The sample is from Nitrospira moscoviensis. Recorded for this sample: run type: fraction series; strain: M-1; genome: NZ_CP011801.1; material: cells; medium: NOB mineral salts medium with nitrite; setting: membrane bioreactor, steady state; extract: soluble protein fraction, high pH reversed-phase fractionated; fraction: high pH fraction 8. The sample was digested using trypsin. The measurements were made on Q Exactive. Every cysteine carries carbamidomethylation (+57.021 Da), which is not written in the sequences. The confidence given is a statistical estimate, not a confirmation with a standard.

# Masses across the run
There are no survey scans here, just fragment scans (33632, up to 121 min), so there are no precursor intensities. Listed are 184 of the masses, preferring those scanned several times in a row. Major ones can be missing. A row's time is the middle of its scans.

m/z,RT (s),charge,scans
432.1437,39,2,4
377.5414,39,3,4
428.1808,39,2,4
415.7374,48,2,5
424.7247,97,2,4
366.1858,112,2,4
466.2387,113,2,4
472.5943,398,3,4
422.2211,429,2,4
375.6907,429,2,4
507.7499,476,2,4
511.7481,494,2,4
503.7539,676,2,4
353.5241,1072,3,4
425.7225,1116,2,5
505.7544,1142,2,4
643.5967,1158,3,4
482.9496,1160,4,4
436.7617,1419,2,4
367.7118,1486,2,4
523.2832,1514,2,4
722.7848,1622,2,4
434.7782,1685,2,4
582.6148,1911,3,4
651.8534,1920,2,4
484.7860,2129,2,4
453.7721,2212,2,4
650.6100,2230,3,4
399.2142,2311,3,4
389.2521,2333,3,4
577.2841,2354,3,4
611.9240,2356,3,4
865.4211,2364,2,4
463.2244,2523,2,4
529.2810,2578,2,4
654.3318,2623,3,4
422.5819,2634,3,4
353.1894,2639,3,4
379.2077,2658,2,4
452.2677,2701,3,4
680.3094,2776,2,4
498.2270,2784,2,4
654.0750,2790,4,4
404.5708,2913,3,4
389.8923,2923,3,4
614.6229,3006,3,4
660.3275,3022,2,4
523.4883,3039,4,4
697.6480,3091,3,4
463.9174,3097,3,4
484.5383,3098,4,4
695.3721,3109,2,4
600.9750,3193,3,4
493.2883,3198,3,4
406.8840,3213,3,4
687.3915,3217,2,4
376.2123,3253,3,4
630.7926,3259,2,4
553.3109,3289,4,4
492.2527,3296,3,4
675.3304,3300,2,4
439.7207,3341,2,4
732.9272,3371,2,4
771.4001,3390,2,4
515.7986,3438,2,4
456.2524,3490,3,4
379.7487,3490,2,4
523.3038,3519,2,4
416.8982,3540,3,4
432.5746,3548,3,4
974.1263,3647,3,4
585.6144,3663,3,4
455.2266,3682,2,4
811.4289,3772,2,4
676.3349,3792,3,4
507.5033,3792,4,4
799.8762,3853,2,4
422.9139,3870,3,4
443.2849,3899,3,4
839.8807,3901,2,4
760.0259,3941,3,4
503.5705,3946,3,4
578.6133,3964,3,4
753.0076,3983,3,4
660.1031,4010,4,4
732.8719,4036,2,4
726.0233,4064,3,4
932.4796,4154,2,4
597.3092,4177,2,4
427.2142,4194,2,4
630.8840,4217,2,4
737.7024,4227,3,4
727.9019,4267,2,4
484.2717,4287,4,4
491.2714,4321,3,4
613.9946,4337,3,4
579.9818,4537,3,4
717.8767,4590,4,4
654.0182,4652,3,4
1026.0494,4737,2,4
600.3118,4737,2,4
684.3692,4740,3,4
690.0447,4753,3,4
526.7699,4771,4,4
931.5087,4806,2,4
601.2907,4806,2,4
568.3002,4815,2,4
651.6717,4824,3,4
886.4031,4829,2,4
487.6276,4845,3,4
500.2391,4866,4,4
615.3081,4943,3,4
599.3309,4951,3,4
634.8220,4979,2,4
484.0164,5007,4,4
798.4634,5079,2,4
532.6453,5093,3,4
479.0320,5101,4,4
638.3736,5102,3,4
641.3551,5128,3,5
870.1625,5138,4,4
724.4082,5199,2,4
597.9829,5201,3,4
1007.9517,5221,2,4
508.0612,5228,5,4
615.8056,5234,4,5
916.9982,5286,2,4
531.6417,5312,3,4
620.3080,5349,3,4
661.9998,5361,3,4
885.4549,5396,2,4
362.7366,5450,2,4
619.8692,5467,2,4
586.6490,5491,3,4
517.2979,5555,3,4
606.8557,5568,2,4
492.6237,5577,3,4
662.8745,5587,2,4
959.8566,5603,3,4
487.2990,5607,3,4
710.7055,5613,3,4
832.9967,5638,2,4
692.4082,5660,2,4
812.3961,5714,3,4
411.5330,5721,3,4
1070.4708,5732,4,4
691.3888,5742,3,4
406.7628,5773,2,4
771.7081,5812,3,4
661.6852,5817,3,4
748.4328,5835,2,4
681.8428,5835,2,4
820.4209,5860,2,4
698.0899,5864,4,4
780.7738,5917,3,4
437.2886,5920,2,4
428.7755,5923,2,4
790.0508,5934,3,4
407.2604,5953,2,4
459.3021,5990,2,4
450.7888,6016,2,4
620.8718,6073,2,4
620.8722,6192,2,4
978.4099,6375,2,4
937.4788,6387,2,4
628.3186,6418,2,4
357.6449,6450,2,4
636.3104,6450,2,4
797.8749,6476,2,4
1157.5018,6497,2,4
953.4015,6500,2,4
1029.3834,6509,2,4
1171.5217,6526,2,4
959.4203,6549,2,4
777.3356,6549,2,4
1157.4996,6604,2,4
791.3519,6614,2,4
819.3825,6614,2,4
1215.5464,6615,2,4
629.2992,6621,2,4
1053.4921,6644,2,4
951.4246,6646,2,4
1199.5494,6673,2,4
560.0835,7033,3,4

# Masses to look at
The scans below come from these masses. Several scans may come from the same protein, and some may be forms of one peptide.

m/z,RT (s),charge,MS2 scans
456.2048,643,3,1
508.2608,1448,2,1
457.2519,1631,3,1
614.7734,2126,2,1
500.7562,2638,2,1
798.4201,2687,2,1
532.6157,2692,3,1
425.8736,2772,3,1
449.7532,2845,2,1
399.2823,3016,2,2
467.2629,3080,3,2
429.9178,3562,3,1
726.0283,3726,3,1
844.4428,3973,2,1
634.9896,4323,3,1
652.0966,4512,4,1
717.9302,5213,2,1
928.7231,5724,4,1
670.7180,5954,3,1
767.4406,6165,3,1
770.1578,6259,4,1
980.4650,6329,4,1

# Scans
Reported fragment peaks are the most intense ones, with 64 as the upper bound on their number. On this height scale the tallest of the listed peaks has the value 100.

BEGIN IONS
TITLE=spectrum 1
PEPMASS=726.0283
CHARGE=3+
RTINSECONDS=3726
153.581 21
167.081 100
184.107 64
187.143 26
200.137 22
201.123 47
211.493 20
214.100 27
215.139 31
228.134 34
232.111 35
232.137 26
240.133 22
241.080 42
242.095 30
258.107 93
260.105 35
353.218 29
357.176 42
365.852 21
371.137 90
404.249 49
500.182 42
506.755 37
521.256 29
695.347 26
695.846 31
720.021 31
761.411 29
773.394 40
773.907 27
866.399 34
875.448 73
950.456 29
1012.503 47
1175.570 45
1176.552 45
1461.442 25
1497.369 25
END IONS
Explained peaks: int QE at 258.107, b3-NH3+ at 371.137, y8+ at 875.448, y4+ at 404.249, y9+ at 1012.503, int VT at 201.123, y10+ at 1175.570, b4-NH3+ at 500.182, y14++ at 773.394, y9++ at 506.755, b2+ at 260.105, a2+ at 232.111, int TL at 215.139, prec-NH3+++ at 720.021, y12++ 13C at 695.846, b2-H2O+ at 242.095, y7+ at 761.411, int TL-CO at 187.143, y12++ at 695.347
Call: QMQEIGVTLYHNEEVSGIK at M+1
Reliability: strong
Alternatives: -

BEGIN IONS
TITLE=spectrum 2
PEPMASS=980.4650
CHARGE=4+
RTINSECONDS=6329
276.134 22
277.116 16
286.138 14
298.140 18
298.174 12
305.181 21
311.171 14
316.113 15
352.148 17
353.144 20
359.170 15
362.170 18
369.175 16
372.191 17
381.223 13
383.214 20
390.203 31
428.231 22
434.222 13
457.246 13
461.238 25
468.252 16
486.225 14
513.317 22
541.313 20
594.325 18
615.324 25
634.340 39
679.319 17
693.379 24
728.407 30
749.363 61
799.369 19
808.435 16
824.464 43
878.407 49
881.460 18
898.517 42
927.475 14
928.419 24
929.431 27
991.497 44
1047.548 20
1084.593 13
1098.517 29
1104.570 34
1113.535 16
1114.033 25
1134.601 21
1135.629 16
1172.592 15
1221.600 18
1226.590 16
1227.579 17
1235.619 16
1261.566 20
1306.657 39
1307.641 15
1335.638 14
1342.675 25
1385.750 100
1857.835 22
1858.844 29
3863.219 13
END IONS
Explained peaks: none
Call: no peptide assigned

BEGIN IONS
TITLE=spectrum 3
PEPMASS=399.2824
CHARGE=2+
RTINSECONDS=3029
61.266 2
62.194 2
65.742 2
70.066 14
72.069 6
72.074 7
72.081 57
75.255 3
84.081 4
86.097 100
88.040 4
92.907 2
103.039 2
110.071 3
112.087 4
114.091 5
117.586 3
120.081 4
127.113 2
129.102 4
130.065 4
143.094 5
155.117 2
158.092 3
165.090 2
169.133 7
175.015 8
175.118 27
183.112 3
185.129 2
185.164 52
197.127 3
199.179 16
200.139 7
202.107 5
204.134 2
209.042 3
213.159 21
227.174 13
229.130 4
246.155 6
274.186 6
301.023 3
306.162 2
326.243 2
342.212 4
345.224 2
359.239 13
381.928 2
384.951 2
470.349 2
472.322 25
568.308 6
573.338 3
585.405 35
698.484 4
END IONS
Explained peaks: immonium L/I at 86.097, immonium V at 72.081, a2+ at 185.164, y5+ at 585.405, y1+ at 175.118, y4+ at 472.322, b2+ at 213.159, int LL-CO at 199.179, y3+ at 359.239, int LL at 227.174, y2+ at 246.155, immonium R-NH3 at 112.087, y6+ at 698.484, y3-NH3+ at 342.212, y2-NH3+ at 229.130, y1-NH3+ at 158.092, b3+ at 326.243, int IA at 185.129
Call: VLLLIAR
Reliability: very strong
Alternatives: -

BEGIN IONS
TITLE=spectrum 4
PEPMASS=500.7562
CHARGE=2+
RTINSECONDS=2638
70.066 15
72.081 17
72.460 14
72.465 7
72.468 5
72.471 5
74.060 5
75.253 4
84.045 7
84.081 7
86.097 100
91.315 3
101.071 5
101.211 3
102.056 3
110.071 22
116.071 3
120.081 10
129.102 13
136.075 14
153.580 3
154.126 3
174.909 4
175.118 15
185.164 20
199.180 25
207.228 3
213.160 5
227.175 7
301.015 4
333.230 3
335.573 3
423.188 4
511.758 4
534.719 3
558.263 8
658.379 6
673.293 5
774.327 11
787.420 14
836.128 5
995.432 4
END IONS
Explained peaks: immonium L/I at 86.097, a2+ at 199.180, y1+ at 175.118, immonium Y at 136.075, y6+ at 774.327, y4+ at 558.263, b2+ at 227.175, y5+ at 673.293, immonium T at 74.060
Call: LLTDYYGR
Reliability: very strong
Alternatives: -

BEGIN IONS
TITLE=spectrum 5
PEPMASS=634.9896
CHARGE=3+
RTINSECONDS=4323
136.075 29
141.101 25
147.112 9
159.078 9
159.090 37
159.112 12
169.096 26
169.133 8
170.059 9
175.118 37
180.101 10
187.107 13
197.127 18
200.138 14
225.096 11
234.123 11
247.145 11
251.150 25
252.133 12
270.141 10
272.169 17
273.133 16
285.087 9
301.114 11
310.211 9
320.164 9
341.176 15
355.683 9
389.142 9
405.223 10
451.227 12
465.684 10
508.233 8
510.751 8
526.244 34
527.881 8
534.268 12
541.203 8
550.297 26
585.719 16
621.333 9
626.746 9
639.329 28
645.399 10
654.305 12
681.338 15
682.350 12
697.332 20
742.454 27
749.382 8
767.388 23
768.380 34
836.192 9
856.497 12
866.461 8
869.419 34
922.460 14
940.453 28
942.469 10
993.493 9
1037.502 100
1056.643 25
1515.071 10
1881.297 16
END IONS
Explained peaks: y9+ at 1037.502, y1+ at 175.118, b5+ at 526.244, y6+ at 768.380, y7+ at 869.419, immonium Y at 136.075, b6+ at 639.329, y8+ at 940.453, int PA at 169.096, int PA-CO at 141.101, b8+ at 767.388, y5+ at 697.332, int VP at 197.127, y8-H2O+ at 922.460, int SV at 187.107, int SV-CO at 159.112, y4+ at 534.268, b2+ at 225.096, y3+ at 405.223, b7++ at 355.683, b6++ at 320.164, y9-NH3++ at 510.751, b9+ at 866.461, b8-H2O+ at 749.382, int VP-CO at 169.133, b5-H2O+ at 508.233
Call: HSVMAIAGVPATAYEMVR
Reliability: very strong
Alternatives: -

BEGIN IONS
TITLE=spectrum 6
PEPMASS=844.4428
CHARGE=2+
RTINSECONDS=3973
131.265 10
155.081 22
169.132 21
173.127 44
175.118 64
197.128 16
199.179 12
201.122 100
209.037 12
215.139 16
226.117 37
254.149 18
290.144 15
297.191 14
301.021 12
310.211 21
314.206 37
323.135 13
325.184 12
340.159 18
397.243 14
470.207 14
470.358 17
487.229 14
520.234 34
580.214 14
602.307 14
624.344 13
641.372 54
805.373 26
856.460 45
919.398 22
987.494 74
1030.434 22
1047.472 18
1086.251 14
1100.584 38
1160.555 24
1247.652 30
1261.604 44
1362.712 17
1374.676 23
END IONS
Explained peaks: b2+ at 201.122, y1+ at 175.118, y11+ at 1261.604, a2+ at 173.127, b3+ at 314.206, y4+ at 520.234, y7+ at 805.373, y10+ at 1160.555, y12+ at 1374.676, y9-NH3+ at 1030.434, y8+ at 919.398, y9+ at 1047.472, int LT at 215.139, y2+ at 290.144
Call: TVILTLQNGIDTEDR
Reliability: very strong
Alternatives: -
Further peaks fit a co-eluting peptide: VPGANFLMSQPIQQR/2 at m/z 843.44, with b2+ at 197.128, b3+ at 254.149, b4+ at 325.184, y5+ at 641.372, y7+ at 856.460, y8+ at 987.494, y9+ at 1100.584, y10+ at 1247.652

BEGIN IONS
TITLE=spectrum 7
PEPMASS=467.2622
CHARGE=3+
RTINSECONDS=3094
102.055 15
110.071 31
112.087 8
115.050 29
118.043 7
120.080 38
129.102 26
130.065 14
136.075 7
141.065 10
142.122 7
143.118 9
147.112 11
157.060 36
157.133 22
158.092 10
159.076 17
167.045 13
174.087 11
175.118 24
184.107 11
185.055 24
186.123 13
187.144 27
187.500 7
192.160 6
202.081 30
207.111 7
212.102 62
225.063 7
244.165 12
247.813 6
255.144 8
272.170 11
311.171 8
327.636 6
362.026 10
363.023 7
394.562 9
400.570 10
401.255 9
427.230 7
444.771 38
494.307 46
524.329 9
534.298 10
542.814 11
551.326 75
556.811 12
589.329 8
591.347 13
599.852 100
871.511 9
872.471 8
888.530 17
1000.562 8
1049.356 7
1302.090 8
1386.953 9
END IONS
Explained peaks: y10++ at 599.852, y9++ at 551.326, int NP at 212.102, y8++ at 494.307, y7++ at 444.771, immonium F at 120.080, b2+ at 202.081, y1+ at 175.118, b2-NH3+ at 185.055, y7+ at 888.530, a2+ at 174.087, y9-NH3++ at 542.814, y2+ at 272.170, int NP-CO at 184.107, y1-NH3+ at 158.092, y7-NH3+ at 871.511, y4-NH3+ at 524.329, y6++ at 401.255, int PNV at 311.171, immonium R-NH3 at 112.087, y2-NH3+ at 255.144
Call: SNPNVSFLLRPR
Reliability: very strong
Alternatives: -

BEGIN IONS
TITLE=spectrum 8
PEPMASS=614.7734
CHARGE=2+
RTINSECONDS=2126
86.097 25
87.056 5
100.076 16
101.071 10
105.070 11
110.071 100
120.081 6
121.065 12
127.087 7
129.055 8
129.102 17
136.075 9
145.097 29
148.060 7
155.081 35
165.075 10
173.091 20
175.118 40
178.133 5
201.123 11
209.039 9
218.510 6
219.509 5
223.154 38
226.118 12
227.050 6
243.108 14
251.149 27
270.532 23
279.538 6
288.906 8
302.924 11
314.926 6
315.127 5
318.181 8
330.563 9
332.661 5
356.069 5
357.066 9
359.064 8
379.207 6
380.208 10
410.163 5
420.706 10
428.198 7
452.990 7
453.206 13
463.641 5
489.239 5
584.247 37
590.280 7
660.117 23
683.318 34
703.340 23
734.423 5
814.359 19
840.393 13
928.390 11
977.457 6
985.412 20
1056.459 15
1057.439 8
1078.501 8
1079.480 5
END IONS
Explained peaks: y1+ at 175.118, y4+ at 584.247, b2-H2O+ at 155.081, y5+ at 683.318, a2+ at 145.097, b2+ at 173.091, y8+ at 985.412, y6+ at 814.359, y9+ at 1056.459, int AGN at 243.108, y3+ at 453.206, b3-H2O+ at 226.118, y7+ at 928.390, immonium Y at 136.075, immonium N at 87.056
Call: ATAGNMVMYDR
Reliability: very strong
Alternatives: -

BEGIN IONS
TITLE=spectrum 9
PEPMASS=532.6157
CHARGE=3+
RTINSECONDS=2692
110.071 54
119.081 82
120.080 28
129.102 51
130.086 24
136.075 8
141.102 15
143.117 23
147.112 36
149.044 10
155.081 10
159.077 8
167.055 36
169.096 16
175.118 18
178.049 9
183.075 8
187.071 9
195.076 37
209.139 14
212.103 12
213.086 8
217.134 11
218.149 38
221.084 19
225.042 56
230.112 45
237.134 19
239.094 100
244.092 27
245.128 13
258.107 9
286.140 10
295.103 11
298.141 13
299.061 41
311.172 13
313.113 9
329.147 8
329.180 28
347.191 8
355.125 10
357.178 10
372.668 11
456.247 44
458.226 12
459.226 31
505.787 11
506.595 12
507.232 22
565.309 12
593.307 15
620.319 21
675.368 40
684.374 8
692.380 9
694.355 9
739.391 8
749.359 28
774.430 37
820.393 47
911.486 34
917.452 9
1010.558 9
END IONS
Explained peaks: immonium H at 110.071, y1-H2O+ at 129.102, b2+ at 230.112, y8++ at 456.247, y6+ at 675.368, y2+ at 218.149, y7+ at 774.430, y1+ at 147.112, y8+ at 911.486, y3-H2O+ at 329.180, int ADG at 244.092, y1-NH3+ at 130.086, b2-H2O+ at 212.103, y4-NH3+ at 458.226, y9++ at 505.787, int ADGL at 357.178, int DGL at 286.140, y9+ at 1010.558, b2-NH3+ at 213.086, int QEA at 329.147, y3+ at 347.191, y14-NH3++ at 739.391
Call: TQADGLVHVSLQEAK
Reliability: very strong
Alternatives: -

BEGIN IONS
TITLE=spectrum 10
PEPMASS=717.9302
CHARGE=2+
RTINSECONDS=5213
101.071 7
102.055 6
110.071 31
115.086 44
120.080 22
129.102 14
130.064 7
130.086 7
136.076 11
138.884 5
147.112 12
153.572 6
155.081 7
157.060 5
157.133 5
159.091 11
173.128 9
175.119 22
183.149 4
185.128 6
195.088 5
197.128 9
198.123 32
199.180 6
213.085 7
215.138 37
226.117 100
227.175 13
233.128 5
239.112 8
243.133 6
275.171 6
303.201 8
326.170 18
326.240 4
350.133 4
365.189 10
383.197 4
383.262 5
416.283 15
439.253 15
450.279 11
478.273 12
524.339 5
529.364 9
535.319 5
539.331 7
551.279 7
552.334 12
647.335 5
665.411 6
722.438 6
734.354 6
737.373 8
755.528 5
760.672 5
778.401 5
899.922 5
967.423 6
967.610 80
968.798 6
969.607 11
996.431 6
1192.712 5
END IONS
Explained peaks: y9+ at 967.610, a2+ at 215.138, int PDL at 326.170, y4+ at 416.283, int PDLI at 439.253, y1-H2O+ at 129.102, int PDLII at 552.334, y1+ at 147.112, y5+ at 529.364, y3+ at 303.201, y1-NH3+ at 130.086, y10-H2O++ at 539.331, immonium Q at 101.071, int PQPDL at 551.279, a1+ at 102.055, b2+ at 243.133, y7+ at 755.528, int ILGV at 383.262, y11+ at 1192.712
Call: ELPQPDLIILGVK
Reliability: very strong
Alternatives: -

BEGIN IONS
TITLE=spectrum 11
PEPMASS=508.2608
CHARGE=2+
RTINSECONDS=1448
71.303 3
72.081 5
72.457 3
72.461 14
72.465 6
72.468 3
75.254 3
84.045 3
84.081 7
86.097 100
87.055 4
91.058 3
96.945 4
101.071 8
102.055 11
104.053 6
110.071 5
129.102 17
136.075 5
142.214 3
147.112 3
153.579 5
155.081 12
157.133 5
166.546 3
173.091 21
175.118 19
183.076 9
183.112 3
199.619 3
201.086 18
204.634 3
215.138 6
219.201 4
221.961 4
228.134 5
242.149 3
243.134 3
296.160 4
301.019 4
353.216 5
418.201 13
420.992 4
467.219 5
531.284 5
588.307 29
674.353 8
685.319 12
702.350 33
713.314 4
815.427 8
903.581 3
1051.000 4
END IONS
Explained peaks: immonium L/I at 86.097, y6+ at 702.350, y5+ at 588.307, a2+ at 173.091, y1+ at 175.118, b2+ at 201.086, y3+ at 418.201, y6-NH3+ at 685.319, a1+ at 102.055, b2-H2O+ at 183.076, y7+ at 815.427, y4+ at 531.284, int LN at 228.134, b5-H2O+ at 467.219, immonium N at 87.055, b3-H2O+ at 296.160, immonium E-H2O at 84.045
Call: EALNGLNER
Reliability: very strong
Alternatives: -

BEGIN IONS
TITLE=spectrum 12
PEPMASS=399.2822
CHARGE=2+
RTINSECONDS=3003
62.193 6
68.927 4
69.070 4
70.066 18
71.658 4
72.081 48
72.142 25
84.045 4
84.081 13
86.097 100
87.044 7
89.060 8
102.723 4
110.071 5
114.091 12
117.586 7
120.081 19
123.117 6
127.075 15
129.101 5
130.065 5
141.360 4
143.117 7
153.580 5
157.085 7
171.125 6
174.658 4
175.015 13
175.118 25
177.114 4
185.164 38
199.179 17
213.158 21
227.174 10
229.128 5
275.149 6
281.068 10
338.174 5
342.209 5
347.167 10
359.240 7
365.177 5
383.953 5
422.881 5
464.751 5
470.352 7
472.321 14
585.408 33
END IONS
Same precursor as scan 3 and at about the same time. Recurring here: scan 3's b2+, y1+, y3+, y4+ and y5+.
Explained peaks: immonium L/I at 86.097, immonium V at 72.081, a2+ at 185.164, y5+ at 585.408, y1+ at 175.118, b2+ at 213.158, int LL-CO at 199.179, y4+ at 472.321, int LL at 227.174, y3+ at 359.240, y2-NH3+ at 229.128, y3-NH3+ at 342.209
Call: VLLLIAR
Reliability: strong
Alternatives: -

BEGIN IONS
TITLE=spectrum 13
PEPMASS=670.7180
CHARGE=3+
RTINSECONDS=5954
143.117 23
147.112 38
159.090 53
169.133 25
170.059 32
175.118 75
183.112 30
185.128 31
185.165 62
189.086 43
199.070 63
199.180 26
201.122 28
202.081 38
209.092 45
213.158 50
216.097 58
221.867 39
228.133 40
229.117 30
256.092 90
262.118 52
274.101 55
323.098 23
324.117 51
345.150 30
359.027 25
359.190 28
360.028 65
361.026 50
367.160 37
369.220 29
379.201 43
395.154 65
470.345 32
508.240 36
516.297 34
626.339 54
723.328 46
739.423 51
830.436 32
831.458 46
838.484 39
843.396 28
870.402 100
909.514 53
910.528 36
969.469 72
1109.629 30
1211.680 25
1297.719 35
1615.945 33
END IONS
Explained peaks: b3-H2O+ at 256.092, y1+ at 175.118, b2-H2O+ at 199.070, b3+ at 274.101, y5+ at 626.339, y8+ at 909.514, y6+ at 739.423, a2+ at 189.086, y7+ at 838.484, y12+ at 1297.719, b16-H2O+ at 1615.945, y10+ at 1109.629
Call: DTGIIVLSTSLAVLHINSR at M+1
Reliability: strong
Alternatives: -

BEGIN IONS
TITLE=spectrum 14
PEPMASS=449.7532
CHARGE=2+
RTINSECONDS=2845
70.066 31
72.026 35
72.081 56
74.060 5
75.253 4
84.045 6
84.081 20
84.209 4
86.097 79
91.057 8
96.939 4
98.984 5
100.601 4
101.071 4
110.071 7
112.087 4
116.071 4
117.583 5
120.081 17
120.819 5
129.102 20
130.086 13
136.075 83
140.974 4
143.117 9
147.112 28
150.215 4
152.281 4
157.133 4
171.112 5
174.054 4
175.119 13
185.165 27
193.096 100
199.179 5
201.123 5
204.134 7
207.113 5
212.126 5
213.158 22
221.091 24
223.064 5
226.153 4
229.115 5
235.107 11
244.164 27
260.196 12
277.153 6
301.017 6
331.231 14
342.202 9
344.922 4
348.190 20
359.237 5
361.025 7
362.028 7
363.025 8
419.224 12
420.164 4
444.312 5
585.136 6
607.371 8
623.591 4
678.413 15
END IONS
Explained peaks: a2+ at 193.096, immonium Y at 136.075, immonium L/I at 86.097, y1+ at 147.112, b2+ at 221.091, y1-H2O+ at 129.102, int AYL at 348.190, immonium K-NH3 at 84.081, y6+ at 678.413, y3+ at 331.231, y1-NH3+ at 130.086, int AYLA at 419.224, y2+ at 260.196, int YA at 235.107, y5+ at 607.371, int YL at 277.153, int YA-CO at 207.113, y4+ at 444.312
Call: GYAYLALK
Reliability: very strong
Alternatives: -

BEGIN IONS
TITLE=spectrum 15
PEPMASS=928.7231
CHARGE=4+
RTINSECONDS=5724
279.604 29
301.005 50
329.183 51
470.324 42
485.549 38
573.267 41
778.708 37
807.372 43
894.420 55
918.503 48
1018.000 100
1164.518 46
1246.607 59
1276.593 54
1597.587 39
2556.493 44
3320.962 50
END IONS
Explained peaks: b19++ at 1018.000, y12+ at 1246.607, y8+ at 894.420, y7+ at 807.372
Call: LAVNEHFQTAVPHIYAAGDIIGFPALASTSMQQGR at M+1
Reliability: weak
Alternatives: -

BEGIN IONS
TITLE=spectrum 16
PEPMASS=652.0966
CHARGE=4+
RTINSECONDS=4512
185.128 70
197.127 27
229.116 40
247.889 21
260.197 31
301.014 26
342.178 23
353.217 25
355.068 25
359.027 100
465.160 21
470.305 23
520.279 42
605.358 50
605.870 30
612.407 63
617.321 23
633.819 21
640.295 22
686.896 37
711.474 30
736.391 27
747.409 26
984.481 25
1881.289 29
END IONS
Explained peaks: b2+ at 185.128, y6+ at 612.407, y12++ at 605.358, y13++ at 686.896, y2+ at 260.197, y7+ at 711.474, int PAAL at 353.217, int DAYD at 465.160
Call: AIDAYDKVELDYPGSEKVPAALLK
Reliability: strong
Alternatives: -

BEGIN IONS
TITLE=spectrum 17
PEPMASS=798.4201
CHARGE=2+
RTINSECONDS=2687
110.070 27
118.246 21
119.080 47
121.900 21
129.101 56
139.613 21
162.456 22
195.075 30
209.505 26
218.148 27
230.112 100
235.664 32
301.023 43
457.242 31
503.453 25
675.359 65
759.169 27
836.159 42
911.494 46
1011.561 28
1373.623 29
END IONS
Same neutral mass as scan 9, at another charge and at about the same time. Shared peaks include scan 9's b2+, y2+, y6+ and y8+.
Explained peaks: b2+ at 230.112, y6+ at 675.359, y1-H2O+ at 129.101, y8+ at 911.494, y4-H2O+ at 457.242, y2+ at 218.148, immonium H at 110.070
Call: TQADGLVHVSLQEAK
Reliability: strong
Alternatives: -

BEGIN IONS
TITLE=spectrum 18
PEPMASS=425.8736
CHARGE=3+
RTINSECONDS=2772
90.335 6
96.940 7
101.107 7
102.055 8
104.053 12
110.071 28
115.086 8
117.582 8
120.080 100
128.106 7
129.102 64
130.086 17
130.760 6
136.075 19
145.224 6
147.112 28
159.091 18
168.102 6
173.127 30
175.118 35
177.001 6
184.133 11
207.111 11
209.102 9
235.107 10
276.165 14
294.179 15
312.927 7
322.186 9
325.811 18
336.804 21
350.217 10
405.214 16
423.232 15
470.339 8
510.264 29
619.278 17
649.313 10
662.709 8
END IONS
Explained peaks: immonium F at 120.080, y1+ at 175.118, y4+ at 510.264, b5+ at 619.278, y3+ at 423.232, y2+ at 276.165, immonium E at 102.055
Call: FREEGFSFTR
Reliability: very strong
Alternatives: -

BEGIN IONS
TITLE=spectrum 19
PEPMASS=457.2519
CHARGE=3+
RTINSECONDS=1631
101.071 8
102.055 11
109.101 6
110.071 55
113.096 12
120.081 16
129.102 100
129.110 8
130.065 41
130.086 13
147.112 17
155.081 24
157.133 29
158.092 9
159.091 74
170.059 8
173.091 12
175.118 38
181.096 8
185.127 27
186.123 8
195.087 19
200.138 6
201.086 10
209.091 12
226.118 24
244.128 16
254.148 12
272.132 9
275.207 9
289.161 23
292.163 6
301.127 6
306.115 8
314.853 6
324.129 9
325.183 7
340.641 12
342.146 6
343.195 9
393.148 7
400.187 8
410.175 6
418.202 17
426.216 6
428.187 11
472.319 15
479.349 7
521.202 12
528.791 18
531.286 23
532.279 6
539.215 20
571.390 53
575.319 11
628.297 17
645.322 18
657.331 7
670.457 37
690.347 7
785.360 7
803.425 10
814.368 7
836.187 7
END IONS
Explained peaks: y1-H2O+ at 129.102, immonium H at 110.071, a2+ at 157.133, b2+ at 185.127, y9++ at 528.791, y1+ at 147.112, y1-NH3+ at 130.086, y4+ at 575.319, immonium E at 102.055, y6+ at 803.425, y2+ at 275.207, y5+ at 690.347
Call: IAEPGVIDHYKK
Reliability: very strong
Alternatives: -
Further peaks fit a co-eluting peptide: HGESQWNLENR/3 at m/z 457.21, with y1+ at 175.118, b2+ at 195.087, y2+ at 289.161, b3+ at 324.129, y3+ at 418.202, y4+ at 531.286, b5+ at 539.215, y5+ at 645.322

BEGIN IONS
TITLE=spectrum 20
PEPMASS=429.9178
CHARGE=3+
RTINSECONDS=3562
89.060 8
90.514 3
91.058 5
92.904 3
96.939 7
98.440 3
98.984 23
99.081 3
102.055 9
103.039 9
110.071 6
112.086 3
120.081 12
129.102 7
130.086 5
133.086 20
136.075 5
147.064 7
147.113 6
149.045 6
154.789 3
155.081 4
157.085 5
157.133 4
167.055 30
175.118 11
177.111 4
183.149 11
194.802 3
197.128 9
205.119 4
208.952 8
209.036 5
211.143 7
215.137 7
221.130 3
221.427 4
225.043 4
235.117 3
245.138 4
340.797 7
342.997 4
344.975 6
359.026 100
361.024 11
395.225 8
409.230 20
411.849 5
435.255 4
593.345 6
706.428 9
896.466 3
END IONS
Explained peaks: y3+ at 409.230, y1+ at 175.118, a1+ at 102.055, y6+ at 706.428, a2+ at 215.137, immonium H at 110.071, y5+ at 593.345, y3++ at 205.119, immonium R-NH3 at 112.086
Call: ELEPLLAIPHR
Reliability: strong
Alternatives: -

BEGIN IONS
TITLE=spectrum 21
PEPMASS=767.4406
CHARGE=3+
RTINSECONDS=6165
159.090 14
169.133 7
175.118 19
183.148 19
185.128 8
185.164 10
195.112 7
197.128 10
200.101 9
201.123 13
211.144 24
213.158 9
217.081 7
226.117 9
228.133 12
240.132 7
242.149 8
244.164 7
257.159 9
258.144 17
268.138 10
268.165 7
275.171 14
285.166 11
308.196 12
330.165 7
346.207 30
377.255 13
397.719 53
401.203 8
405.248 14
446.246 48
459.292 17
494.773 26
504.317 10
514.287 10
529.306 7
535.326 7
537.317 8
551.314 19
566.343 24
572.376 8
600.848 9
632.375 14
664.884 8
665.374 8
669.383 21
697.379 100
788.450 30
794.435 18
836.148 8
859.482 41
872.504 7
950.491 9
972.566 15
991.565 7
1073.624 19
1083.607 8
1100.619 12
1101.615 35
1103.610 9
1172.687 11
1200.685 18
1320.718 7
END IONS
Explained peaks: b6+ at 697.379, b7++ at 397.719, b8++ at 446.246, y8+ at 859.482, b10+ at 1101.615, y7+ at 788.450, y3+ at 346.207, b9++ at 494.773, int PL at 211.144, b5+ at 566.343, a6+ at 669.383, b10++ at 551.314, int PL-CO at 183.148, a10+ at 1073.624, b7+ at 794.435, b11+ at 1200.685, y4+ at 459.292, y2-NH3+ at 258.144, y9+ at 972.566, y2+ at 275.171, int PPPI at 405.248, int PPPIVQ at 632.375, int VQ at 228.133, y10+ at 1100.619, int PPI at 308.196, b2+ at 285.166, a11+ at 1172.687, b2-NH3+ at 268.138, int IV-CO at 185.164, int PPPIV at 504.317, b11++ at 600.848, y2-H2O+ at 257.159, int AQ at 200.101, int IV at 213.158, y5+ at 572.376, b12++ at 664.884, int LASE at 401.203, int QL at 242.149, b10-H2O+ at 1083.607, int LA at 185.128, int PP at 195.112, int SEL at 330.165, int PPIVQ at 535.326, int SE at 217.081
Call: QRPLAMPPPIVQLASELLAQK
Reliability: very strong
Alternatives: -

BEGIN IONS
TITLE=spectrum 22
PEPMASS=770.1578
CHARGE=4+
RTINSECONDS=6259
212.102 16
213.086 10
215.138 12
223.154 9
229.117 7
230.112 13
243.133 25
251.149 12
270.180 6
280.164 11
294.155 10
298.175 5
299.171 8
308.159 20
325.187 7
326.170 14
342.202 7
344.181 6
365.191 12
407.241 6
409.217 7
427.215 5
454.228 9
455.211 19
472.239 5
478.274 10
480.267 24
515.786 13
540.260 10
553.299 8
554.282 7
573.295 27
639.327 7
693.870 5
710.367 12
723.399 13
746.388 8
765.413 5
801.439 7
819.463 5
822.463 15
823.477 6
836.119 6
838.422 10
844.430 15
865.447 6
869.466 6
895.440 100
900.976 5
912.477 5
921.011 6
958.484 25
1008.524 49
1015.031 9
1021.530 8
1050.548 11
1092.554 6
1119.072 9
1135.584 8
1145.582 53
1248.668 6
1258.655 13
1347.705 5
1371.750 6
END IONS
Explained peaks: y8+ at 895.440, y10+ at 1145.582, y9+ at 1008.524, y10++ at 573.295, y18++ at 958.484, int LE at 243.133, b9-H2O++ at 480.267, b4-NH3+ at 455.211, b2-H2O+ at 212.102, b8-H2O+ at 822.463, b17-H2O++ at 844.430, b3-NH3+ at 326.170, y11+ at 1258.655, b2+ at 230.112, b7-H2O+ at 723.399, b10-H2O++ at 515.786, int TL at 215.138, int GVHA at 365.191, y6+ at 710.367, int IH at 251.149, y20++ at 1050.548, y7+ at 838.422, y4+ at 540.260, int GVH at 294.155, b2-NH3+ at 213.086, int IH-CO at 223.154, y19++ at 1015.031, y21++ at 1119.072, b4-H2O+ at 454.228, b5-H2O+ at 553.299, y21+++ at 746.388, int IGQ at 299.171, b3-H2O+ at 325.187, y3+ at 409.217, int LEV at 342.202, y5+ at 639.327, int EV at 229.117, y14++ at 801.439, b5-NH3+ at 554.282, y16++ at 865.447, int TLE at 344.181, y24+++ at 836.119, y12+ at 1371.750, int LGVH at 407.241, int VLG at 270.180, b18-H2O++ at 900.976, b14-H2O++ at 693.870, b13+ at 1347.705, prec-H2O++++ at 765.413, b4+ at 472.239
Call: QTLEVLGVHAIGEGATELIHIGQAVMAYR at M+1
Reliability: very strong
Alternatives: -

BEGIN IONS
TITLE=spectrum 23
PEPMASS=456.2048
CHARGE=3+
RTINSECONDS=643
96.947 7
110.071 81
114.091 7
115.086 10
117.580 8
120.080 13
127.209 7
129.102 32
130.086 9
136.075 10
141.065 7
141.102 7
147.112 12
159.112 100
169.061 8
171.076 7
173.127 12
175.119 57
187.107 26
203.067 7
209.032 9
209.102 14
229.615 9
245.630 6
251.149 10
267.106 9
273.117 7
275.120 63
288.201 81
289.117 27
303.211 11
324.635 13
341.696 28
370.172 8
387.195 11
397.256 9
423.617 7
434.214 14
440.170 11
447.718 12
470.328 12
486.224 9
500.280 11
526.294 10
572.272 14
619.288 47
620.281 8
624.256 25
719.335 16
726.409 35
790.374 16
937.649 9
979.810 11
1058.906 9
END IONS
Explained peaks: immonium H at 110.071, y1+ at 175.119, b5++ at 289.117, y6+ at 719.335, y7+ at 790.374, b2+ at 209.102, y5+ at 572.272, immonium F at 120.080, b6++ at 324.635, b4+ at 440.170, y3+ at 387.195, y3-NH3+ at 370.172, y2-NH3+ at 273.117
Call: HAACHAFGQPDR
Reliability: very strong
Alternatives: -

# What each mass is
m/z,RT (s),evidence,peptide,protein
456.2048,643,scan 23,HAACHAFGQPDR,sthA
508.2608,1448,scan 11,EALNGLNER,Putative Tol-Pal system protein YbgF (Modular protein) (A0A0K2GGL8)
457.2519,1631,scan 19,IAEPGVIDHYKK,2-dehydropantoate 2-reductase (A0A0K2GDD7)
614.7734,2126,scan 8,ATAGNMVMYDR,"Putative Proteasome, beta subunit (A0A0K2G8F0)"
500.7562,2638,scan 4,LLTDYYGR,"Putative Permease, YjgP/YjgQ family (A0A0K2GBF1)"
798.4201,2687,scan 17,TQADGLVHVSLQEAK,sthA
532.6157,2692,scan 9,TQADGLVHVSLQEAK,sthA
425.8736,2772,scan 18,FREEGFSFTR,"Putative Permease, YjgP/YjgQ family (A0A0K2GBF1)"
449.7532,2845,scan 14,GYAYLALK,Putative Tol-Pal system protein YbgF (Modular protein) (A0A0K2GGL8)
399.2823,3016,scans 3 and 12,VLLLIAR,Uncharacterized protein (A0A0K2GHC0)
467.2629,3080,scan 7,SNPNVSFLLRPR,2-dehydropantoate 2-reductase (A0A0K2GDD7)
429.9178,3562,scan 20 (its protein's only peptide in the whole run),ELEPLLAIPHR,J domain-containing protein (A0A0K2GAF3) (rests on one peptide)
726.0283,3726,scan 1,QMQEIGVTLYHNEEVSGIK at M+1,sthA
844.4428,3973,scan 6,TVILTLQNGIDTEDR,2-dehydropantoate 2-reductase (A0A0K2GDD7)
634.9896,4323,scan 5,HSVMAIAGVPATAYEMVR,"Putative Proteasome, beta subunit (A0A0K2G8F0)"
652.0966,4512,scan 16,AIDAYDKVELDYPGSEKVPAALLK,Putative Tol-Pal system protein YbgF (Modular protein) (A0A0K2GGL8)
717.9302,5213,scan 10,ELPQPDLIILGVK,2-dehydropantoate 2-reductase (A0A0K2GDD7)
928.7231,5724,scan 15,LAVNEHFQTAVPHIYAAGDIIGFPALASTSMQQGR at M+1 (uncertain),"sthA, if the peptide is right"
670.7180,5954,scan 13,DTGIIVLSTSLAVLHINSR at M+1,Uncharacterized protein (A0A0K2GHC0)
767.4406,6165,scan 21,QRPLAMPPPIVQLASELLAQK,Uncharacterized protein (A0A0K2GHC0)
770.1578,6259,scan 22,QTLEVLGVHAIGEGATELIHIGQAVMAYR at M+1,sthA
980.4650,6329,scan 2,unknown,-

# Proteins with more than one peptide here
- Scans 1, 9, 17, 22 and 23: 4 peptides of Soluble pyridine nucleotide transhydrogenase (sthA, A0A0K2G993). These scans cover residues 223-256, 326-337 and 400-428 of its 467 residues. Scan 15 may belong here too.
- Scans 3, 12, 13 and 21: 3 peptides of Uncharacterized protein (NITMOv2_3974, A0A0K2GHC0). These scans cover residues 21-39, 53-73 and 115-121 of its 151 residues.
- Scans 4 and 18: 2 peptides of Putative Permease, YjgP/YjgQ family (NITMOv2_1858, A0A0K2GBF1). These scans cover residues 261-278 of its 363 residues.
- Scans 5 and 8: 2 peptides of Putative Proteasome, beta subunit (NITMOv2_0803, A0A0K2G8F0). These scans cover residues 53-63 and 73-90 of its 257 residues.
- Scans 6, 7, 10 and 19: 4 peptides of 2-dehydropantoate 2-reductase (NITMOv2_2466, A0A0K2GDD7). These scans cover residues 23-34, 65-77, 96-110 and 131-142 of its 450 residues.
- Scans 11, 14 and 16: 3 peptides of Putative Tol-Pal system protein YbgF (Modular protein) (NITMOv2_3694, A0A0K2GGL8). These scans cover residues 220-228, 461-484 and 486-493 of its 529 residues.